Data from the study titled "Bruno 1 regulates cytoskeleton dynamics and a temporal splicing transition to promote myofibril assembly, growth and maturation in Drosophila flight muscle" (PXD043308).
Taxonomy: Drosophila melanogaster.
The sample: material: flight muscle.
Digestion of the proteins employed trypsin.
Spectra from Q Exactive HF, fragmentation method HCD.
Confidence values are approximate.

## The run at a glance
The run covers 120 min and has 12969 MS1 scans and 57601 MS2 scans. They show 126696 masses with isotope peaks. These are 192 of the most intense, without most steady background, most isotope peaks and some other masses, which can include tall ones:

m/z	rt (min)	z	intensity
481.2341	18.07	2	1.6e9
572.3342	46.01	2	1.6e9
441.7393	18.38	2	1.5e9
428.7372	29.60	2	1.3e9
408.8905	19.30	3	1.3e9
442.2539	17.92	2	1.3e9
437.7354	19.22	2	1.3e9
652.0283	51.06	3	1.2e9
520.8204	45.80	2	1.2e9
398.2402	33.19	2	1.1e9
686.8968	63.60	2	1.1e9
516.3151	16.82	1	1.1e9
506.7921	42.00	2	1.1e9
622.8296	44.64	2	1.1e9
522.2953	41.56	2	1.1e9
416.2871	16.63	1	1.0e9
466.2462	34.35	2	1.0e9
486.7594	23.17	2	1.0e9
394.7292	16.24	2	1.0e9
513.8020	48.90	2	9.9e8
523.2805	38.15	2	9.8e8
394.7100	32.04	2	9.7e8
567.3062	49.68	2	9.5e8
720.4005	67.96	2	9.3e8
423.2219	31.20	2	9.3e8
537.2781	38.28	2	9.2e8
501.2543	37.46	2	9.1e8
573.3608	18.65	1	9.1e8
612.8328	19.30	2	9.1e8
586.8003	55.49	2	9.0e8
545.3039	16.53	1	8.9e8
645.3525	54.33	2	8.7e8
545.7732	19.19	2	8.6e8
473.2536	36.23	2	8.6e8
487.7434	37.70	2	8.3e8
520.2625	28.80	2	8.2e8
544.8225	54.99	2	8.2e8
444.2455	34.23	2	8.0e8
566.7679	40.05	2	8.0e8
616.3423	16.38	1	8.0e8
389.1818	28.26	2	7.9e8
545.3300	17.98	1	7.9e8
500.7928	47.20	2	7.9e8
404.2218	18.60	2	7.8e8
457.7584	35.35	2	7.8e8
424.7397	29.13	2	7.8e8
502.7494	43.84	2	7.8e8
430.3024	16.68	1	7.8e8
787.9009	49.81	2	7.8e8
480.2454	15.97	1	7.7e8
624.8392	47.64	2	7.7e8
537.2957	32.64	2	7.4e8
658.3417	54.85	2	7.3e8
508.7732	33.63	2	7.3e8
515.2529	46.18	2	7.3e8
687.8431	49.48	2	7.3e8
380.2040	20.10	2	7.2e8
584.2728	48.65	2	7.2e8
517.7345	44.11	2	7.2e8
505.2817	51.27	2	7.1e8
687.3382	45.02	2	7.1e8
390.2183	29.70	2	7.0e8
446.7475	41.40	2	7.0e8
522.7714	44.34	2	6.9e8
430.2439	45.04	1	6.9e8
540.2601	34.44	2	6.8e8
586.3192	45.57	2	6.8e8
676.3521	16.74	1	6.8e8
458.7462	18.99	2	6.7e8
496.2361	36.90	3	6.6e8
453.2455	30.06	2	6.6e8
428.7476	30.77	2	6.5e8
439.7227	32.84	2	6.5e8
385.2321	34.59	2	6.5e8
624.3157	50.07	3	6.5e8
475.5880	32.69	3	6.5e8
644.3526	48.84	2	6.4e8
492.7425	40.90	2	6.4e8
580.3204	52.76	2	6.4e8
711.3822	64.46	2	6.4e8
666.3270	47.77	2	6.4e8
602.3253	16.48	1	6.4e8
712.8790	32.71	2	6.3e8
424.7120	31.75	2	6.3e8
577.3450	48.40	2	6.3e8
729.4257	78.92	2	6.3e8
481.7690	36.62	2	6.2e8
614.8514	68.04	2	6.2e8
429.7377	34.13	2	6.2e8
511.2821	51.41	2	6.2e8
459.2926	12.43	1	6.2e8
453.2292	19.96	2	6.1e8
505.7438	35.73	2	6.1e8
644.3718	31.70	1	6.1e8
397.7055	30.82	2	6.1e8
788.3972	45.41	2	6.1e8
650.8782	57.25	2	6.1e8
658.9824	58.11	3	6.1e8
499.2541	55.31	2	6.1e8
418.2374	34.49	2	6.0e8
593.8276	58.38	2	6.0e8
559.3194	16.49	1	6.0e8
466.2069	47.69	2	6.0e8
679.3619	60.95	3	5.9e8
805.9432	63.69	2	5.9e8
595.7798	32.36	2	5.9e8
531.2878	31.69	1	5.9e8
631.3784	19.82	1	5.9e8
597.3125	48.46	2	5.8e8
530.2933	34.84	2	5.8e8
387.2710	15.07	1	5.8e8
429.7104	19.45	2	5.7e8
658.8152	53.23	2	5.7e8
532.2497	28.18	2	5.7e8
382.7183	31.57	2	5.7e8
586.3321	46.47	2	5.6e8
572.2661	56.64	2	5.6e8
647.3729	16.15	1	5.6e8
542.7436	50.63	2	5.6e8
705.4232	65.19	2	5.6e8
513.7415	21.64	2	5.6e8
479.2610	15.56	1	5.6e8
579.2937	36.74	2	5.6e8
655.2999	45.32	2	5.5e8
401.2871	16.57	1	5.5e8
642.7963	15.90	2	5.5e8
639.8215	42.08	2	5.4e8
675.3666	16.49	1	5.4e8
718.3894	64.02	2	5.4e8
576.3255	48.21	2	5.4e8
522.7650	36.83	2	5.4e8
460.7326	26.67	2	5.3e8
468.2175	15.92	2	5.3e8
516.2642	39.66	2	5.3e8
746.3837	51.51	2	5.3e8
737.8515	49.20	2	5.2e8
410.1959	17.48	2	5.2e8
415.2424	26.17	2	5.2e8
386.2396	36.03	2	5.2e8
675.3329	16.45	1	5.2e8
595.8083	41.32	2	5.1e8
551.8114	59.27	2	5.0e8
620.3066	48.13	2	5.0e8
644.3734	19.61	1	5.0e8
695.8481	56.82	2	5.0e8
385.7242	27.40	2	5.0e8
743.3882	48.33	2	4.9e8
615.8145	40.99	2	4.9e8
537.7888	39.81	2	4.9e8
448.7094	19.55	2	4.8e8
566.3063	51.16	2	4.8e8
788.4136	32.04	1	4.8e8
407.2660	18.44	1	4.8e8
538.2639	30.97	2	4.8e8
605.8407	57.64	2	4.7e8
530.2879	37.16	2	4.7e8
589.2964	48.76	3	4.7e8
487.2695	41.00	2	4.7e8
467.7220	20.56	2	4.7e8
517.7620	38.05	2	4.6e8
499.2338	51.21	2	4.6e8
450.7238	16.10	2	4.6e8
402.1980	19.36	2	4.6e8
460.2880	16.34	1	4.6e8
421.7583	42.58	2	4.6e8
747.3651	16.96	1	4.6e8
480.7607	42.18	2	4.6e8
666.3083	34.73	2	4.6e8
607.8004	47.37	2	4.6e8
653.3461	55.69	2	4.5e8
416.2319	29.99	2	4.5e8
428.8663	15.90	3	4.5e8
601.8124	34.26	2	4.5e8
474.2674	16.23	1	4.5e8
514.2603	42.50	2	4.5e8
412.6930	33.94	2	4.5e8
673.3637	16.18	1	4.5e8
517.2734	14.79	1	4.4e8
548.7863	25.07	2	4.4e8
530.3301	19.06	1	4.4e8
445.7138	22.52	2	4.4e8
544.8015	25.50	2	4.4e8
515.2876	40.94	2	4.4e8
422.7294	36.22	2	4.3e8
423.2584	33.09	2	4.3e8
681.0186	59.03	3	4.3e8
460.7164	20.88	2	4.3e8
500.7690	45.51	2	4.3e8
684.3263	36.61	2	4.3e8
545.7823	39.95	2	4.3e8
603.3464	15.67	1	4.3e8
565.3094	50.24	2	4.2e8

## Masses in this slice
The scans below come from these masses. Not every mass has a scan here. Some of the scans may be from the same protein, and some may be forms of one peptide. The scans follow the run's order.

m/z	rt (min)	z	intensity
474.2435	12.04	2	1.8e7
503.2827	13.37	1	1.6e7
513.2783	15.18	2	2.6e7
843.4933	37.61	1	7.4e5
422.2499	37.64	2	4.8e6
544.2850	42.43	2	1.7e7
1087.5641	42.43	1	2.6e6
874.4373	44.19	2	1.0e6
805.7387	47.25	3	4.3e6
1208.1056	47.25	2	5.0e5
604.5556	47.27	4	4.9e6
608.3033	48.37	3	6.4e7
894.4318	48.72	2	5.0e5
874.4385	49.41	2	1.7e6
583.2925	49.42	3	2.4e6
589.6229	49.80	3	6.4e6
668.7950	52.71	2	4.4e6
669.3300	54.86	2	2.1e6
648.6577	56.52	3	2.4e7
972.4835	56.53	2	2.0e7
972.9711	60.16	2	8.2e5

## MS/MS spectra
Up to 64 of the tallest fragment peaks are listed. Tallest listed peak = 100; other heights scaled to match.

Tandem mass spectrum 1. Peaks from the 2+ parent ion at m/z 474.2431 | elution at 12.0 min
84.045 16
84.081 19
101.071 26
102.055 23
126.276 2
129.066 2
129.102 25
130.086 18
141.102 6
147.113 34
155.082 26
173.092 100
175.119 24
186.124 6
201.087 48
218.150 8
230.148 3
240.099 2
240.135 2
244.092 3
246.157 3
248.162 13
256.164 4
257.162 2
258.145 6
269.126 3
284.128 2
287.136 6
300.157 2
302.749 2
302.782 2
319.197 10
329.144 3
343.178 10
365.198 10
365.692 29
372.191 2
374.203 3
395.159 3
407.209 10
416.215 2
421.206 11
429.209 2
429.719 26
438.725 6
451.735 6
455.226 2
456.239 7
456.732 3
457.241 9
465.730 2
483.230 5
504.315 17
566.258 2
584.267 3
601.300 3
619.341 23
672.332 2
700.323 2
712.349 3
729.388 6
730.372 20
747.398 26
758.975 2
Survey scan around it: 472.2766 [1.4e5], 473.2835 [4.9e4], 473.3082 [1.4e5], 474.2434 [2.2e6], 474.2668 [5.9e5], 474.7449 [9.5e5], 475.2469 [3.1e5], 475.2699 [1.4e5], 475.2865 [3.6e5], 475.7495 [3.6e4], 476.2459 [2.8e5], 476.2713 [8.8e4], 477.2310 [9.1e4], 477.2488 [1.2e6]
Fragment ions: 147.113 = y1 +K | 248.162 = y2 +T | 319.197 = y3 +A | 504.315 = y4 +K[Carbamidomethyl] | 619.341 = y5 +D | 747.398 = y6 +Q | 374.203 = y6++ | 438.725 = y7++ +E | 201.087 = b2 +AE | 329.144 = b3 +Q | 700.323 = b6 +DK[Carbamidomethyl]A | 129.102 = y1-H2O | 130.086 = y1-NH3 | 230.148 = y2-H2O | 729.388 = y6-H2O | 730.372 = y6-NH3 | 365.198 = y6-H2O++ | 365.692 = y6-NH3++ | 429.719 = y7-H2O++ | 173.092 = a2 | 672.332 = a6 | 465.730 = precursor-NH3++ | 244.092 = internal QD | 257.162 = internal K[Carbamidomethyl]A | 429.209 = internal QDK[Carbamidomethyl] | 84.045 = immonium E-H2O | 84.081 = immonium K-NH3 | 101.071 = immonium Q | 102.055 = immonium E
Top candidate: AEQDK[Carbamidomethyl]ATK (0.75); alternatively other (0.25)

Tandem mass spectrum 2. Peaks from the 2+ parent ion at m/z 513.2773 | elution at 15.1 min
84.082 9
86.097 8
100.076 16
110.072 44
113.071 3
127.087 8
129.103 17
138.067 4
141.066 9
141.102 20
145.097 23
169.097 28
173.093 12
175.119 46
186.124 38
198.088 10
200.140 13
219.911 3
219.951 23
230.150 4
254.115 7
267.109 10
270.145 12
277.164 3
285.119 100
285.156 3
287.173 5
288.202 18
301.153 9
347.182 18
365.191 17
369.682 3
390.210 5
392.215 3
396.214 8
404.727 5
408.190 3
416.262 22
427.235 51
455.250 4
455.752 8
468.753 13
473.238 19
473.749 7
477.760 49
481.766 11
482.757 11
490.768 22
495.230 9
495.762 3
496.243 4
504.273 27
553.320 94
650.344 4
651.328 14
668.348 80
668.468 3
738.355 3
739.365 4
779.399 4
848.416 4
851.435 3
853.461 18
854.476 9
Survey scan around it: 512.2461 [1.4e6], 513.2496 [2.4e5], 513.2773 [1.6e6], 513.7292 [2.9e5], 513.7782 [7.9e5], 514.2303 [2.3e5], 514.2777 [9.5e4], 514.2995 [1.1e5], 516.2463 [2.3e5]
Fragment ions: 175.119 = y1 +R | 288.202 = y2 +I | 416.262 = y3 +Q | 553.320 = y4 +H | 277.164 = y4++ | 668.348 = y5 +D | 853.461 = y6 +K[Carbamidomethyl] | 427.235 = y6++ | 477.760 = y7++ +T | 173.093 = b2 +AT | 473.238 = b4 +K[Carbamidomethyl]D | 738.355 = b6 +HQ | 369.682 = b6++ | 851.435 = b7 +I | 650.344 = y5-H2O | 651.328 = y5-NH3 | 468.753 = y7-H2O++ | 145.097 = a2 | 504.273 = precursor-H2O++ | 287.173 = internal TK[Carbamidomethyl] | 301.153 = internal K[Carbamidomethyl]D | 86.097 = immonium L/I | 110.072 = immonium H
Top candidate: ATK[Carbamidomethyl]DHQIR (0.75); alternatively other (0.25)

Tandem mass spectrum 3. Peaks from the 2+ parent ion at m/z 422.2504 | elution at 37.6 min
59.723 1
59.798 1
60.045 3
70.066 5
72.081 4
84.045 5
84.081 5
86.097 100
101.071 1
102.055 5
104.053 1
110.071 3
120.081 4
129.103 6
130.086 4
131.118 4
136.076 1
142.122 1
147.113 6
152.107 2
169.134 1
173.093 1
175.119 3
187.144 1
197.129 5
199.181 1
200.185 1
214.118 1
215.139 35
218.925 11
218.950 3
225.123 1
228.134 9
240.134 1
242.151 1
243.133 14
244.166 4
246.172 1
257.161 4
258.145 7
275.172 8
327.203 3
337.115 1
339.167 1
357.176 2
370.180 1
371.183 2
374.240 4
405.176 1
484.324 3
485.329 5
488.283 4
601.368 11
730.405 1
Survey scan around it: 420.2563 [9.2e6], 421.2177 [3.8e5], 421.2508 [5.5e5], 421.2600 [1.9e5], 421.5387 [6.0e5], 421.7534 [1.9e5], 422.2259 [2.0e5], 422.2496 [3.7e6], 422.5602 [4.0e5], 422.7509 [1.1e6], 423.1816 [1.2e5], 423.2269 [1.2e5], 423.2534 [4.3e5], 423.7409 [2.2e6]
Fragment ions: 147.113 = y1 +K | 275.172 = y2 +Q | 374.240 = y3 +V | 488.283 = y4 +N | 601.368 = y5 +L | 730.405 = y6 +E | 243.133 = b2 +LE | 129.103 = y1-H2O | 130.086 = y1-NH3 | 257.161 = y2-H2O | 258.145 = y2-NH3 | 225.123 = b2-H2O | 215.139 = a2 | 214.118 = internal NV | 228.134 = internal LN | 327.203 = internal LNV | 339.167 = internal ELN-H2O | 357.176 = internal ELN | 72.081 = immonium V | 84.045 = immonium E-H2O | 84.081 = immonium K-NH3 | 86.097 = immonium L/I | 101.071 = immonium Q | 102.055 = immonium E
Top candidate: LELNVQK (0.99)

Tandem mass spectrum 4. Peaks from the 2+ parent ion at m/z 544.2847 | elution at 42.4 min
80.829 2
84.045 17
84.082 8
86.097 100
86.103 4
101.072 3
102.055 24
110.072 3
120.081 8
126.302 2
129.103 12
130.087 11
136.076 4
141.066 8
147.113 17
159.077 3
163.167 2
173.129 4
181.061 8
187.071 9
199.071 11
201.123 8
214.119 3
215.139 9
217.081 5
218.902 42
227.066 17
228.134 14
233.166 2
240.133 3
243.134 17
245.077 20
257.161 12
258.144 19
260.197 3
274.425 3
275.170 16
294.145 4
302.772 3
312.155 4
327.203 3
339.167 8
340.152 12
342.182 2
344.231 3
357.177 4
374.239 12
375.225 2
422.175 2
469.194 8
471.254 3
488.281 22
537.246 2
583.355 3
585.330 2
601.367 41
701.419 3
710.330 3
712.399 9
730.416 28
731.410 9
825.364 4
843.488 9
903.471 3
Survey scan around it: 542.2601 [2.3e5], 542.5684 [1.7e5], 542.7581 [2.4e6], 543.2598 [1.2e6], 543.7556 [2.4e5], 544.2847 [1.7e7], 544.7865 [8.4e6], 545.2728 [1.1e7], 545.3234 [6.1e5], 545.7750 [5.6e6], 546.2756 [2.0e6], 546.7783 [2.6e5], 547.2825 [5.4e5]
Against scan 3, the neutral mass is about 244.07 Da heavier. Shared peaks include scan 3's y1, y2, y3, y4, y5 and y6.
Fragment ions: 147.113 = y1 +K | 275.170 = y2 +Q | 374.239 = y3 +V | 488.281 = y4 +N | 601.367 = y5 +L | 730.416 = y6 +E | 843.488 = y7 +L | 245.077 = b2 +ED | 129.103 = y1-H2O | 130.087 = y1-NH3 | 257.161 = y2-H2O | 258.144 = y2-NH3 | 471.254 = y4-NH3 | 712.399 = y6-H2O | 227.066 = b2-H2O | 340.152 = b3-H2O | 469.194 = b4-H2O | 102.055 = a1 | 217.081 = a2 | 214.119 = internal NV | 215.139 = internal LE-CO | 228.134 = internal LN | 243.134 = internal LE | 327.203 = internal LNV | 339.167 = internal ELN-H2O | 357.177 = internal ELN | 84.045 = immonium E-H2O | 84.082 = immonium K-NH3 | 86.097 = immonium L/I | 101.072 = immonium Q
Top candidate: EDLELNVQK (0.99)

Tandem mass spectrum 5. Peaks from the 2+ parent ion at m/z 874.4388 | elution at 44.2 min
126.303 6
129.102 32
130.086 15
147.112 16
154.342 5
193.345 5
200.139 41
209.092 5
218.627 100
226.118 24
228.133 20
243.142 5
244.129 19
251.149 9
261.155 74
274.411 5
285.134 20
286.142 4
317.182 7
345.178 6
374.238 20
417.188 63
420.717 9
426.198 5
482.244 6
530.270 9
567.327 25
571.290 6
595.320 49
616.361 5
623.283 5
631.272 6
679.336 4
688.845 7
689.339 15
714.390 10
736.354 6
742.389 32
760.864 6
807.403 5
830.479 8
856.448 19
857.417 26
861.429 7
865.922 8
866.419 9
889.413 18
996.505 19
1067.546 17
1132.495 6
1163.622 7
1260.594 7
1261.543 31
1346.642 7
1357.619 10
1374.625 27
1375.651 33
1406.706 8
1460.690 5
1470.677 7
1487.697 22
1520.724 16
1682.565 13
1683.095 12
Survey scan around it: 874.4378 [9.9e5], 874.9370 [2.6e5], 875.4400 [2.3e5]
Fragment ions: 147.112 = y1 +K | 261.155 = y2 +N | 374.238 = y3 +I | 616.361 = y5 +EL | 996.505 = y8 +HQD | 1067.546 = y9 +A | 1406.706 = y12 +D[Dehydrated]EI | 1520.724 = y13 +N | 760.864 = y13++ | 228.133 = b2 +NL | 889.413 = b8 | 1132.495 = b10 +QD | 1261.543 = b11 +E | 631.272 = b11++ | 1374.625 = b12 +L | 1487.697 = b13 +I | 129.102 = y1-H2O | 130.086 = y1-NH3 | 243.142 = y2-H2O | 244.129 = y2-NH3 | 1470.677 = b13-NH3 | 200.139 = a2 | 865.922 = precursor-NH3++ | 866.419 = precursor-NH3++ isotope
Top candidate: NLND[Dehydrated]EIAHQDELINK (0.65); alternatively NLNDE[Dehydrated]IAHQDELINK (0.25); alternatively other (0.10)

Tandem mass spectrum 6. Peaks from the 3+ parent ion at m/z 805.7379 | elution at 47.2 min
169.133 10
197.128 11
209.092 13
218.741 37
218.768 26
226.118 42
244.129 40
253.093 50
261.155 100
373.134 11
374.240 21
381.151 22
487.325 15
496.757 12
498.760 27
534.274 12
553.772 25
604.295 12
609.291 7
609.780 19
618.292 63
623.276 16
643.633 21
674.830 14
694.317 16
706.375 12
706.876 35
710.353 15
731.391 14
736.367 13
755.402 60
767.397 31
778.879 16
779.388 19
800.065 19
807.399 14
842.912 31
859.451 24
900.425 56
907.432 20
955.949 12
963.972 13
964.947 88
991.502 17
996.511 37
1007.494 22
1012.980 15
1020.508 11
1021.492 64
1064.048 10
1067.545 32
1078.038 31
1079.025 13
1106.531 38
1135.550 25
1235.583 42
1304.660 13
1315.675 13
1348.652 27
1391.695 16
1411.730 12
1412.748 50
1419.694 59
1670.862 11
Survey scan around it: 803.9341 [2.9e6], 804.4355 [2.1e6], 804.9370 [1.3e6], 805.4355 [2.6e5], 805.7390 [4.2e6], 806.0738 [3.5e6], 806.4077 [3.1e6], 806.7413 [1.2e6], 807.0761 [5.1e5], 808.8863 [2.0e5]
Fragment ions: 261.155 = y2 +NK | 374.240 = y3 +I | 487.325 = y4 +L | 731.391 = y6 +DE | 859.451 = y7 +Q | 996.511 = y8 +H | 498.760 = y8++ | 1067.545 = y9 +A | 534.274 = y9++ | 767.397 = y19+++ | 253.093 = b2 +DH | 381.151 = b3 +Q | 991.502 = b8 | 1106.531 = b9 +D | 553.772 = b9++ | 1235.583 = b10 +E | 618.292 = b10++ | 1348.652 = b11 +I | 674.830 = b11++ | 1419.694 = b12 +A | 710.353 = b12++ | 778.879 = b13++ +H | 842.912 = b14++ +Q | 900.425 = b15++ +D | 964.947 = b16++ +E | 1021.492 = b17++ +L | 1078.038 = b18++ +I | 244.129 = y2-NH3 | 609.291 = b10-H2O++ | 609.780 = b10-NH3++ | 955.949 = b16-H2O++ | 1012.980 = b17-NH3++ | 1391.695 = a12 | 800.065 = precursor-NH3+++ | 373.134 = internal QDE | 779.388 = b13++ isotope
Top candidate: DHQIRNLNDEIAHQDELINK (0.99)

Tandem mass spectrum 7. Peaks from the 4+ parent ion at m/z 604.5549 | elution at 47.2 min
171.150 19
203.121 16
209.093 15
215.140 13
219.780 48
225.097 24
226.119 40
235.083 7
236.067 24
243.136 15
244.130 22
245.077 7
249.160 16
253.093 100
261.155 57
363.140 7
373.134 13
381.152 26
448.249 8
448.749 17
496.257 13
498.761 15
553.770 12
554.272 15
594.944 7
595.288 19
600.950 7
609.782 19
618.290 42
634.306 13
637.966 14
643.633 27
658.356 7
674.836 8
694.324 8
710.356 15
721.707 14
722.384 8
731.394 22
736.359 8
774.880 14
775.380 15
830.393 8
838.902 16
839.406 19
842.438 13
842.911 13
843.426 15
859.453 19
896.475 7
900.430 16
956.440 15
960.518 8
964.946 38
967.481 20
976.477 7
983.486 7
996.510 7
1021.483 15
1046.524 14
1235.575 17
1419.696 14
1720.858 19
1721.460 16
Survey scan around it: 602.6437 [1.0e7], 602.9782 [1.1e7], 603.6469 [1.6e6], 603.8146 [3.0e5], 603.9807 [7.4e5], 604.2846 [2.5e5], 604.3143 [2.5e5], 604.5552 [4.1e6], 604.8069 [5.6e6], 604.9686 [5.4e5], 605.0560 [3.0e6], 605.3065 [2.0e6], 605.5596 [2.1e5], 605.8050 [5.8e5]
The same neutral mass as scan 6, at another charge and at about the same time. Shared peaks include scan 6's b15++, b16++, b17++, y2, y6, y7, y8 and y8++.
Fragment ions: 261.155 = y2 +NK | 731.394 = y6 | 859.453 = y7 +Q | 996.510 = y8 +H | 498.761 = y8++ | 721.707 = y18+++ | 253.093 = b2 +DH | 381.152 = b3 +Q | 496.257 = b8++ | 553.770 = b9++ +D | 1235.575 = b10 +E | 618.290 = b10++ | 674.836 = b11++ +I | 1419.696 = b12 +A | 710.356 = b12++ | 842.911 = b14++ +HQ | 900.430 = b15++ +D | 964.946 = b16++ +E | 643.633 = b16+++ | 1021.483 = b17++ +L | 244.130 = y2-NH3 | 235.083 = b2-H2O | 363.140 = b3-H2O | 609.782 = b10-NH3++ | 956.440 = b16-NH3++ | 225.097 = a2 | 215.140 = internal EI-CO | 243.136 = internal EI | 245.077 = internal DE | 373.134 = internal QDE | 554.272 = b9++ isotope
Top candidate: DHQIRNLNDEIAHQDELINK (0.99)

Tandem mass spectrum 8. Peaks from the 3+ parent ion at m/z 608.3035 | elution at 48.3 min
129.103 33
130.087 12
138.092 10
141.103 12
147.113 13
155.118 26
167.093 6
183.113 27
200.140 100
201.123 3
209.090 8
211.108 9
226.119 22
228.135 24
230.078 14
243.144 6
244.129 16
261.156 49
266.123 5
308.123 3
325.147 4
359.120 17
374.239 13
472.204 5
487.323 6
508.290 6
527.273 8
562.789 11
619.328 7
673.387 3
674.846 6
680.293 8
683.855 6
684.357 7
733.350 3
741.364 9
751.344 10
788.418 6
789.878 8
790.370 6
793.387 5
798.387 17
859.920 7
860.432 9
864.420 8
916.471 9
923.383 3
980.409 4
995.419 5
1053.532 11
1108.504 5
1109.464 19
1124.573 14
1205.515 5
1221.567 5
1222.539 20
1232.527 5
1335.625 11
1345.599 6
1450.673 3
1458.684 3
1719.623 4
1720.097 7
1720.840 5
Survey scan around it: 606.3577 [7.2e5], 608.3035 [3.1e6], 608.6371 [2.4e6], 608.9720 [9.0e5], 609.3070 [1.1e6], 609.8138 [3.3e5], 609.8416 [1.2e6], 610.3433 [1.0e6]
Relative to scan 6, the neutral mass is about 592.30 Da lighter. Recurring here: that scan's y2, y3 and y4.
Fragment ions: 147.113 = y1 +K | 261.156 = y2 +N | 374.239 = y3 +I | 487.323 = y4 +L | 673.387 = y5 +E[Carbamidomethyl] | 788.418 = y6 +D | 916.471 = y7 +Q | 1053.532 = y8 +H | 527.273 = y8++ | 1124.573 = y9 +A | 562.789 = y9++ | 619.328 = y10++ +I | 683.855 = y11++ +E | 741.364 = y12++ +D | 798.387 = y13++ +N | 228.135 = b2 +NL | 129.103 = y1-H2O | 130.087 = y1-NH3 | 243.144 = y2-H2O | 244.129 = y2-NH3 | 674.846 = y11-H2O++ | 789.878 = y13-NH3++ | 211.108 = b2-NH3 | 325.147 = b3-NH3 | 200.140 = a2 | 230.078 = internal ND | 266.123 = internal HQ | 359.120 = internal NDE | 472.204 = internal LNDE | 684.357 = y11++ isotope
Top candidate: NLNDEIAHQDE[Carbamidomethyl]LINK (0.75); alternatively other (0.25)

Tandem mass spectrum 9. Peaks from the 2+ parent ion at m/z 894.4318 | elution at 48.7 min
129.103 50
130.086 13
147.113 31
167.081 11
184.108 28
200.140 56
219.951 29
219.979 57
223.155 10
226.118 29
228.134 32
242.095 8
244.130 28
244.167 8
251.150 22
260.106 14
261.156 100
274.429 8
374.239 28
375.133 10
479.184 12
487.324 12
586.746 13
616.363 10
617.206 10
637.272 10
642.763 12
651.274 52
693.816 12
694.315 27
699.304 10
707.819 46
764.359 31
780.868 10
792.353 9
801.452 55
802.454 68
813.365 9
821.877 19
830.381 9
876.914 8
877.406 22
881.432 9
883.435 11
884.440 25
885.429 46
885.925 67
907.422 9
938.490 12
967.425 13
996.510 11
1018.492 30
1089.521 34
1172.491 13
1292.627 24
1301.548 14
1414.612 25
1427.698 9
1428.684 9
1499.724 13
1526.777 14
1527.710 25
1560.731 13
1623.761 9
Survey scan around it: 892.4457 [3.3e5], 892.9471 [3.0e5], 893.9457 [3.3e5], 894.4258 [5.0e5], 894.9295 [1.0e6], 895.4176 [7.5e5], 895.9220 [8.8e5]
Against scan 7, the neutral mass is about 627.34 Da lighter. Shared peaks include scan 7's y2. Shifted by that mass, divided by the ion's charge: that scan's b15++ to 586.746 (b10++ here), b16++ to 651.274 (b11++ here), b17++ to 707.819 (b12++ here).
Fragment ions: 147.113 = y1 +K | 261.156 = y2 +N | 374.239 = y3 +I | 487.324 = y4 +L | 616.363 = y5 +E | 881.432 = y7 +QD[Cation:Na] | 1018.492 = y8 +H | 1089.521 = y9 +A | 1560.731 = y13 | 780.868 = y13++ | 228.134 = b2 +NL | 907.422 = b8 | 1172.491 = b10 +QD[Cation:Na] | 586.746 = b10++ | 1301.548 = b11 +E | 651.274 = b11++ | 1414.612 = b12 +L | 707.819 = b12++ | 1527.710 = b13 +I | 764.359 = b13++ | 129.103 = y1-H2O | 130.086 = y1-NH3 | 244.130 = y2-NH3 | 1428.684 = y12-H2O | 642.763 = b11-NH3++ | 699.304 = b12-NH3++ | 1623.761 = b14-H2O | 200.140 = a2 | 885.429 = precursor-H2O++ | 885.925 = precursor-NH3++
Top candidate: NLNDEIAHQDELINK and a sodium ion in place of a proton (+21.982 Da), position not fixed by the fragments (0.90)

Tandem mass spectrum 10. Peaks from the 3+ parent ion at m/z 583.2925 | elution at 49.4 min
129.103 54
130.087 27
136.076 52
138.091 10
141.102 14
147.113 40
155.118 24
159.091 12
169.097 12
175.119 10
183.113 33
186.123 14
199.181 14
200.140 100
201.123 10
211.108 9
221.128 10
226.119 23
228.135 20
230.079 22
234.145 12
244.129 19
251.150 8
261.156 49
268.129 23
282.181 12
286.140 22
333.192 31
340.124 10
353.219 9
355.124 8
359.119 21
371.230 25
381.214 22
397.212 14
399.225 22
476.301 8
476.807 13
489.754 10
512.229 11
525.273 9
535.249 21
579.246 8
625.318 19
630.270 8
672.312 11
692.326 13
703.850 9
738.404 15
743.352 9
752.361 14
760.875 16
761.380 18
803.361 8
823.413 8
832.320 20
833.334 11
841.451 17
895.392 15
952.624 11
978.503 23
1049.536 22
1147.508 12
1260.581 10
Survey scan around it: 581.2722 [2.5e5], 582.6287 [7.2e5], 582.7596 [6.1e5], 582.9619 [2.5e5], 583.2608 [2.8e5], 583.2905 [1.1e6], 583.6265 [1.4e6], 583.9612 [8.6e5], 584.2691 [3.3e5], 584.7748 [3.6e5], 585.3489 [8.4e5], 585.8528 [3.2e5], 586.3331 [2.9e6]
Relative to scan 9, this peptide measures about 39.99 Da lighter. Shared peaks include that scan's b2, y1 and y2. Moved by the same mass, divided by the ion's charge: that scan's y8 to 978.503, y9 to 1049.536, y13++ to 760.875.
Fragment ions: 147.113 = y1 +K | 261.156 = y2 +N | 978.503 = y8 | 489.754 = y8++ | 1049.536 = y9 +A | 525.273 = y9++ | 703.850 = y12++ +DEI | 760.875 = y13++ +N | 228.135 = b2 +NL | 129.103 = y1-H2O | 130.087 = y1-NH3 | 244.129 = y2-NH3 | 211.108 = b2-NH3 | 752.361 = b7-H2O | 200.140 = a2 | 355.124 = internal QD[Dehydrated]E | 359.119 = internal NDE | 761.380 = y13++ isotope
Top candidate: NLNDEIAHQD[Dehydrated]ELINK (0.65); alternatively NLNDEIAHQDE[Dehydrated]LINK (0.20); alternatively other (0.15)

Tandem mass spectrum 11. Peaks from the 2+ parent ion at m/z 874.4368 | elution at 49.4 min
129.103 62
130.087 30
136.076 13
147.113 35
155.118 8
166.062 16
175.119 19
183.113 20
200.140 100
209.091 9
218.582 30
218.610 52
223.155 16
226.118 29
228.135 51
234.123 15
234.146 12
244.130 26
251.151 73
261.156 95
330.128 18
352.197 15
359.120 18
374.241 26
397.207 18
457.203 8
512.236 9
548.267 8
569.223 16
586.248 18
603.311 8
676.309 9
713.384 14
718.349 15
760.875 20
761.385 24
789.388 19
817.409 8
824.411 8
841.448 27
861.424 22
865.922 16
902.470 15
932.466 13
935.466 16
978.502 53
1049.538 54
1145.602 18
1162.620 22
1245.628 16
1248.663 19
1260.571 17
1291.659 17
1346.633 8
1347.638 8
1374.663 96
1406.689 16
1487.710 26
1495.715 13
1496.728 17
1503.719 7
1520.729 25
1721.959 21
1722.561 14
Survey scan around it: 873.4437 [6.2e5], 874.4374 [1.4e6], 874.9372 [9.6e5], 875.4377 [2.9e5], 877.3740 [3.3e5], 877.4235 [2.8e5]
Against scan 9, the neutral mass is about 39.99 Da lighter. Shared peaks include that scan's b2, y1, y2 and y3. Moved by the same mass: that scan's b13 to 1487.710, y7 to 841.448, y8 to 978.502, y9 to 1049.538, y13 to 1520.729.
Fragment ions: 147.113 = y1 +K | 261.156 = y2 +N | 374.241 = y3 +I | 713.384 = y6 +D[Dehydrated]EL | 841.448 = y7 +Q | 978.502 = y8 +H | 1049.538 = y9 +A | 1162.620 = y10 +I | 1291.659 = y11 +E | 1406.689 = y12 +D | 1520.729 = y13 +N | 760.875 = y13++ | 817.409 = y14++ +L | 228.135 = b2 +NL | 457.203 = b4 +ND | 586.248 = b5 +E | 1487.710 = b13 | 129.103 = y1-H2O | 130.087 = y1-NH3 | 244.130 = y2-NH3 | 824.411 = y7-NH3 | 1145.602 = y10-NH3 | 1503.719 = y13-NH3 | 569.223 = b5-NH3 | 200.140 = a2 | 865.922 = precursor-NH3++ | 359.120 = internal NDE
Top candidate: NLNDEIAHQD[Dehydrated]ELINK (0.70); alternatively NLNDEIAHQDE[Dehydrated]LINK (0.20)

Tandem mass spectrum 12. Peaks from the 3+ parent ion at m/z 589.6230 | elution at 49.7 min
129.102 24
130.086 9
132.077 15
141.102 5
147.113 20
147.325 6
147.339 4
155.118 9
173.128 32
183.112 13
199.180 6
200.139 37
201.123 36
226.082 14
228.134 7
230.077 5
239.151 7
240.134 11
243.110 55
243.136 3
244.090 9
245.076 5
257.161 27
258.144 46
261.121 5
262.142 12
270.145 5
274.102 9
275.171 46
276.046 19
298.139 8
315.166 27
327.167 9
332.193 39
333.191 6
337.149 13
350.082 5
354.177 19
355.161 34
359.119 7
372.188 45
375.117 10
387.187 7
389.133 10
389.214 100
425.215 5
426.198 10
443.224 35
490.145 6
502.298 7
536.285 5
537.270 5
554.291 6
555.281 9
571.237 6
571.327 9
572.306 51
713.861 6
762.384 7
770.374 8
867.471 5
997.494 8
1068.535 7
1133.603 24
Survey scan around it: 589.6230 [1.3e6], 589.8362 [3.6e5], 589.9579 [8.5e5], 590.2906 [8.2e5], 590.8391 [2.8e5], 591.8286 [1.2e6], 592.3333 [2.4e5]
Against scan 9, this peptide measures about 21.00 Da lighter. Shared peaks include that scan's b2 and y1. Shifted by that mass: scan 9's y8 to 997.494, y9 to 1068.535.
Fragment ions: 147.113 = y1 +K | 262.142 = y2 +N[Deamidated] | 997.494 = y8 | 1068.535 = y9 +A | 228.134 = b2 +NL | 770.374 = b7 | 129.102 = y1-H2O | 130.086 = y1-NH3 | 200.139 = a2
Top candidate: NLNDEIAHQDELIN[Deamidated]K (0.60); alternatively VTLRTENDDIDGYQK (0.05); alternatively other (0.35)

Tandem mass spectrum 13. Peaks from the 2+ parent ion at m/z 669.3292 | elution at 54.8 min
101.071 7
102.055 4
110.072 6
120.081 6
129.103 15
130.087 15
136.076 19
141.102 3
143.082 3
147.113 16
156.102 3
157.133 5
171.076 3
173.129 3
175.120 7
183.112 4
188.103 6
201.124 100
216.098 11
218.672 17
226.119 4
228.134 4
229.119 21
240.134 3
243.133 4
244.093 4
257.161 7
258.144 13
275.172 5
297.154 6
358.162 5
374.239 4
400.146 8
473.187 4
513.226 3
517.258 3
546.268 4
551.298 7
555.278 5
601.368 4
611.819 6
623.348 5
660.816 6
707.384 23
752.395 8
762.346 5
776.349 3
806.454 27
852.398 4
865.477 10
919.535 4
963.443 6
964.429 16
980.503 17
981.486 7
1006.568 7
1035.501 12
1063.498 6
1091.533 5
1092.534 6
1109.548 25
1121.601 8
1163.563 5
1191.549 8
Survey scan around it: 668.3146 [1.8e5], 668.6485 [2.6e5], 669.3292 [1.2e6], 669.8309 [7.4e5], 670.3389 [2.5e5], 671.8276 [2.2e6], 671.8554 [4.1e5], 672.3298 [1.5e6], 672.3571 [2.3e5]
Compared with scan 4, this peptide measures about 250.09 Da heavier. Recurring here: that scan's y1, y2, y3 and y5. Shifted by that mass: scan 4's y6 to 980.503 (y8 here).
Fragment ions: 147.113 = y1 +K | 275.172 = y2 +Q | 374.239 = y3 +V | 601.368 = y5 +LN | 752.395 = y6 +E[Cation:Na] | 865.477 = y7 +L | 980.503 = y8 +D | 1109.548 = y9 +E | 555.278 = y9++ | 611.819 = y10++ +I | 229.119 = b2 +DI | 358.162 = b3 +E | 473.187 = b4 +D | 964.429 = b8 | 1063.498 = b9 +V | 1191.549 = b10 +Q | 129.103 = y1-H2O | 130.087 = y1-NH3 | 257.161 = y2-H2O | 258.144 = y2-NH3 | 1091.533 = y9-H2O | 546.268 = y9-H2O++ | 201.124 = a2 | 1035.501 = a9 | 1163.563 = a10 | 660.816 = precursor-NH3++ | 228.134 = internal LN | 243.133 = internal IE | 101.071 = immonium Q | 102.055 = immonium E | 1092.534 = y9-H2O isotope
Top candidate: DIEDLELNVQK and a sodium ion in place of a proton (+21.982 Da), position not fixed by the fragments (0.90)

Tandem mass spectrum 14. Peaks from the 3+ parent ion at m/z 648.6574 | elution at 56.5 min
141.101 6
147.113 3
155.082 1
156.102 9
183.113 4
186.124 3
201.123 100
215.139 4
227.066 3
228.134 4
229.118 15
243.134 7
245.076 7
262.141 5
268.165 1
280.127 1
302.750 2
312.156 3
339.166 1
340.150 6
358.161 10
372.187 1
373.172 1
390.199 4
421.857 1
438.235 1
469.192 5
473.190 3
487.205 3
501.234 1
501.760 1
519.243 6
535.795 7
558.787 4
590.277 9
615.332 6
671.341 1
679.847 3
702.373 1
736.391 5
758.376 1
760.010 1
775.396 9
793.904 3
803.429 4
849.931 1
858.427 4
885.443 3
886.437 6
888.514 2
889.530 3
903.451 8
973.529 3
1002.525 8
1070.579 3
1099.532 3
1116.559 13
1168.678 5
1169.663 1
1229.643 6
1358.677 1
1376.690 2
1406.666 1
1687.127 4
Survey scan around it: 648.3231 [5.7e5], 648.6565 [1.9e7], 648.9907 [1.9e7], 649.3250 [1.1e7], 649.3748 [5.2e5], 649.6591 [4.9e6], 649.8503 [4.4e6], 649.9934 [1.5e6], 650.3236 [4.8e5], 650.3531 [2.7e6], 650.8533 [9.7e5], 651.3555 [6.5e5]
Against scan 13, this peptide measures about 606.31 Da heavier. Recurring here: that scan's b2, b3, b4 and y1. Shifted by that mass, divided by the ion's charge: scan 13's y6 to 1358.677 (y11 here), y9++ to 858.427 (y14++ here).
Fragment ions: 147.113 = y1 +K | 262.141 = y2 +D | 390.199 = y3 +Q | 519.243 = y4 +E | 590.277 = y5 +A | 775.396 = y6 +K[Carbamidomethyl] | 903.451 = y7 +Q | 1002.525 = y8 +V | 501.760 = y8++ | 1116.559 = y9 +N | 558.787 = y9++ | 1229.643 = y10 +L | 615.332 = y10++ | 1358.677 = y11 +E | 679.847 = y11++ | 736.391 = y12++ +L | 793.904 = y13++ +D | 858.427 = y14++ +E | 229.118 = b2 +DI | 358.161 = b3 +E | 473.190 = b4 +D | 372.187 = y3-H2O | 373.172 = y3-NH3 | 501.234 = y4-H2O | 758.376 = y6-NH3 | 885.443 = y7-H2O | 886.437 = y7-NH3 | 1099.532 = y9-NH3 | 671.341 = y11-NH3++ | 340.150 = b3-H2O | 201.123 = a2 | 215.139 = internal IE-CO | 227.066 = internal ED-H2O | 228.134 = internal LN | 243.134 = internal IE | 245.076 = internal ED | 487.205 = internal EDLE
Top candidate: DIEDLELNVQK[Carbamidomethyl]AEQDK (0.90)

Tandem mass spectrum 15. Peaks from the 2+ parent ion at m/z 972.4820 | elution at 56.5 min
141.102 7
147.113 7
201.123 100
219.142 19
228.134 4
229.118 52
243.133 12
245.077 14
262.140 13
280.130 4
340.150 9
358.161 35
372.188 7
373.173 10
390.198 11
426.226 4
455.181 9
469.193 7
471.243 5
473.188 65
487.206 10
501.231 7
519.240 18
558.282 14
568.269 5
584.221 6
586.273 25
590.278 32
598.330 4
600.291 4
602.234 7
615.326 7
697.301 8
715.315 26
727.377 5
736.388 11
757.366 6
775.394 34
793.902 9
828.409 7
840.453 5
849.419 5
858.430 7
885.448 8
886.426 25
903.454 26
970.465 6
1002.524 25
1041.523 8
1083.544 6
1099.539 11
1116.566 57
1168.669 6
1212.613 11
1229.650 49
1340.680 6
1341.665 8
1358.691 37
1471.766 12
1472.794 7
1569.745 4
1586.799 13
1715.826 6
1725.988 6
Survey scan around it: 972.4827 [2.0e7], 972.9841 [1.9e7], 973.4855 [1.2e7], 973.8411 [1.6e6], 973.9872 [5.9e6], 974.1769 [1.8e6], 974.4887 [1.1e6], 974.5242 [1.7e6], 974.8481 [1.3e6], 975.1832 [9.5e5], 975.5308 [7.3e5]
Same neutral mass as scan 14, at another charge and at about the same time. Recurring here: scan 14's y8, y9, y10, y10++, y11, y12++, y13++ and y14++.
Fragment ions: 147.113 = y1 +K | 262.140 = y2 +D | 390.198 = y3 +Q | 519.240 = y4 +E | 590.278 = y5 +A | 775.394 = y6 +K[Carbamidomethyl] | 903.454 = y7 +Q | 1002.524 = y8 +V | 1116.566 = y9 +N | 1229.650 = y10 +L | 615.326 = y10++ | 1358.691 = y11 +E | 1471.766 = y12 +L | 736.388 = y12++ | 1586.799 = y13 +D | 793.902 = y13++ | 858.430 = y14++ +E | 229.118 = b2 +DI | 358.161 = b3 +E | 473.188 = b4 +D | 586.273 = b5 +L | 715.315 = b6 +E | 372.188 = y3-H2O | 373.173 = y3-NH3 | 501.231 = y4-H2O | 885.448 = y7-H2O | 886.426 = y7-NH3 | 1099.539 = y9-NH3 | 1212.613 = y10-NH3 | 1340.680 = y11-H2O | 1341.665 = y11-NH3 | 849.419 = y14-H2O++ | 340.150 = b3-H2O | 455.181 = b4-H2O | 697.301 = b6-H2O | 201.123 = a2 | 228.134 = internal LN | 243.133 = internal IE | 245.077 = internal ED | 471.243 = internal IEDL | 487.206 = internal EDLE
Top candidate: DIEDLELNVQK[Carbamidomethyl]AEQDK (0.90)

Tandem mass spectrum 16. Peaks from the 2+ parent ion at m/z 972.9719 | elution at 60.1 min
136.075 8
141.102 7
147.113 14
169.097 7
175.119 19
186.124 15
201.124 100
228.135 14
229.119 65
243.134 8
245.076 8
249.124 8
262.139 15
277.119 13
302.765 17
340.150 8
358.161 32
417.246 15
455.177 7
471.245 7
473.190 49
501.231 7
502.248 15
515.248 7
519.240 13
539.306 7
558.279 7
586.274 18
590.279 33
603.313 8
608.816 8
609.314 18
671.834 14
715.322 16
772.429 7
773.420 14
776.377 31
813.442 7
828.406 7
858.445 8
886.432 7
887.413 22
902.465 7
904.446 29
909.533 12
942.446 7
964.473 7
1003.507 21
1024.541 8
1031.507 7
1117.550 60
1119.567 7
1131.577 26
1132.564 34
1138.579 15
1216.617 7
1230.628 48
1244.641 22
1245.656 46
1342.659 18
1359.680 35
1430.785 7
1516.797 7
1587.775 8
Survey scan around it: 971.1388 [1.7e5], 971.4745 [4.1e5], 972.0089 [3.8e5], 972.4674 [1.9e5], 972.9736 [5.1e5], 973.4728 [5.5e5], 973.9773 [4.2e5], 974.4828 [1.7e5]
Against scan 14, this peptide measures about 0.98 Da heavier. The peaks in common include scan 14's b2, b3, b4, y1, y2, y4 and y5. Shifted by that mass, divided by the ion's charge: that scan's y6 to 776.377, y7 to 904.446, y8 to 1003.507, y8++ to 502.248, y9 to 1117.550.
Fragment ions: 147.113 = y1 +K | 262.139 = y2 +D | 519.240 = y4 +EQ | 590.279 = y5 +A | 776.377 = y6 +K[Carboxymethyl] | 904.446 = y7 +Q | 1003.507 = y8 +V | 502.248 = y8++ | 1117.550 = y9 +N | 1230.628 = y10 +L | 1359.680 = y11 +E | 1587.775 = y13 +DL | 229.119 = b2 +DI | 358.161 = b3 +E | 473.190 = b4 +D | 586.274 = b5 +L | 715.322 = b6 +E | 828.406 = b7 +L | 942.446 = b8 +N | 501.231 = y4-H2O | 886.432 = y7-H2O | 887.413 = y7-NH3 | 1342.659 = y11-NH3 | 671.834 = y11-NH3++ | 340.150 = b3-H2O | 455.177 = b4-H2O | 201.124 = a2 | 558.279 = a5 | 964.473 = precursor-NH3++ | 228.135 = internal LN | 243.134 = internal IE | 245.076 = internal ED | 471.245 = internal IEDL | 515.248 = internal QK[Carboxymethyl]AE
Top candidate: DIEDLELNVQK[Carboxymethyl]AEQDK (0.75); alternatively other (0.25)

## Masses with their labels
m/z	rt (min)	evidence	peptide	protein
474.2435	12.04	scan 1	AEQDK[Carbamidomethyl]ATK (uncertain)	Mhc, if the peptide is right
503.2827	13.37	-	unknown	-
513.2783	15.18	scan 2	ATK[Carbamidomethyl]DHQIR (uncertain)	Mhc, if the peptide is right
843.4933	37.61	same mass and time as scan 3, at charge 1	LELNVQK	Mhc
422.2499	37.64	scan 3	LELNVQK	Mhc
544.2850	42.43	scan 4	EDLELNVQK	Mhc
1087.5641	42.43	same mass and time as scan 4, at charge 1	EDLELNVQK	Mhc
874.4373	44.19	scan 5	NLND[Dehydrated]EIAHQDELINK (site uncertain)	Mhc
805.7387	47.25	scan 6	DHQIRNLNDEIAHQDELINK	Mhc
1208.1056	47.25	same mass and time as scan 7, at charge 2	DHQIRNLNDEIAHQDELINK	Mhc
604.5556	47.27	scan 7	DHQIRNLNDEIAHQDELINK	Mhc
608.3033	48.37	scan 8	NLNDEIAHQDE[Carbamidomethyl]LINK (uncertain)	Mhc, if the peptide is right
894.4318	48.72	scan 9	NLNDEIAHQDELINK and a sodium ion in place of a proton (+21.982 Da), position not fixed by the fragments	Mhc
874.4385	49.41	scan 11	NLNDEIAHQD[Dehydrated]ELINK (site uncertain)	Mhc
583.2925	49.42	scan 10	NLNDEIAHQD[Dehydrated]ELINK (site uncertain)	Mhc
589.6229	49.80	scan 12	NLNDEIAHQDELIN[Deamidated]K (uncertain)	Mhc, if the peptide is right
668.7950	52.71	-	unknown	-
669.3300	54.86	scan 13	DIEDLELNVQK with a sodium ion in place of a proton (+21.982 Da) (unlocalised)	Mhc
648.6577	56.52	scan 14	DIEDLELNVQK[Carbamidomethyl]AEQDK	Mhc
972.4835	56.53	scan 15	DIEDLELNVQK[Carbamidomethyl]AEQDK	Mhc
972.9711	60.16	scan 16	DIEDLELNVQK[Carboxymethyl]AEQDK (uncertain)	Mhc, if the peptide is right

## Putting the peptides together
- Scans 3, 4, 5, 6, 7, 9, 10, 11, 13, 14 and 15: 6 peptides of Myosin heavy chain, muscle (Mhc, P05661). These scans cover residues 952-967 and 971-990 of its 1962 residues. Scans 1, 2, 8, 12 and 16 may belong here too.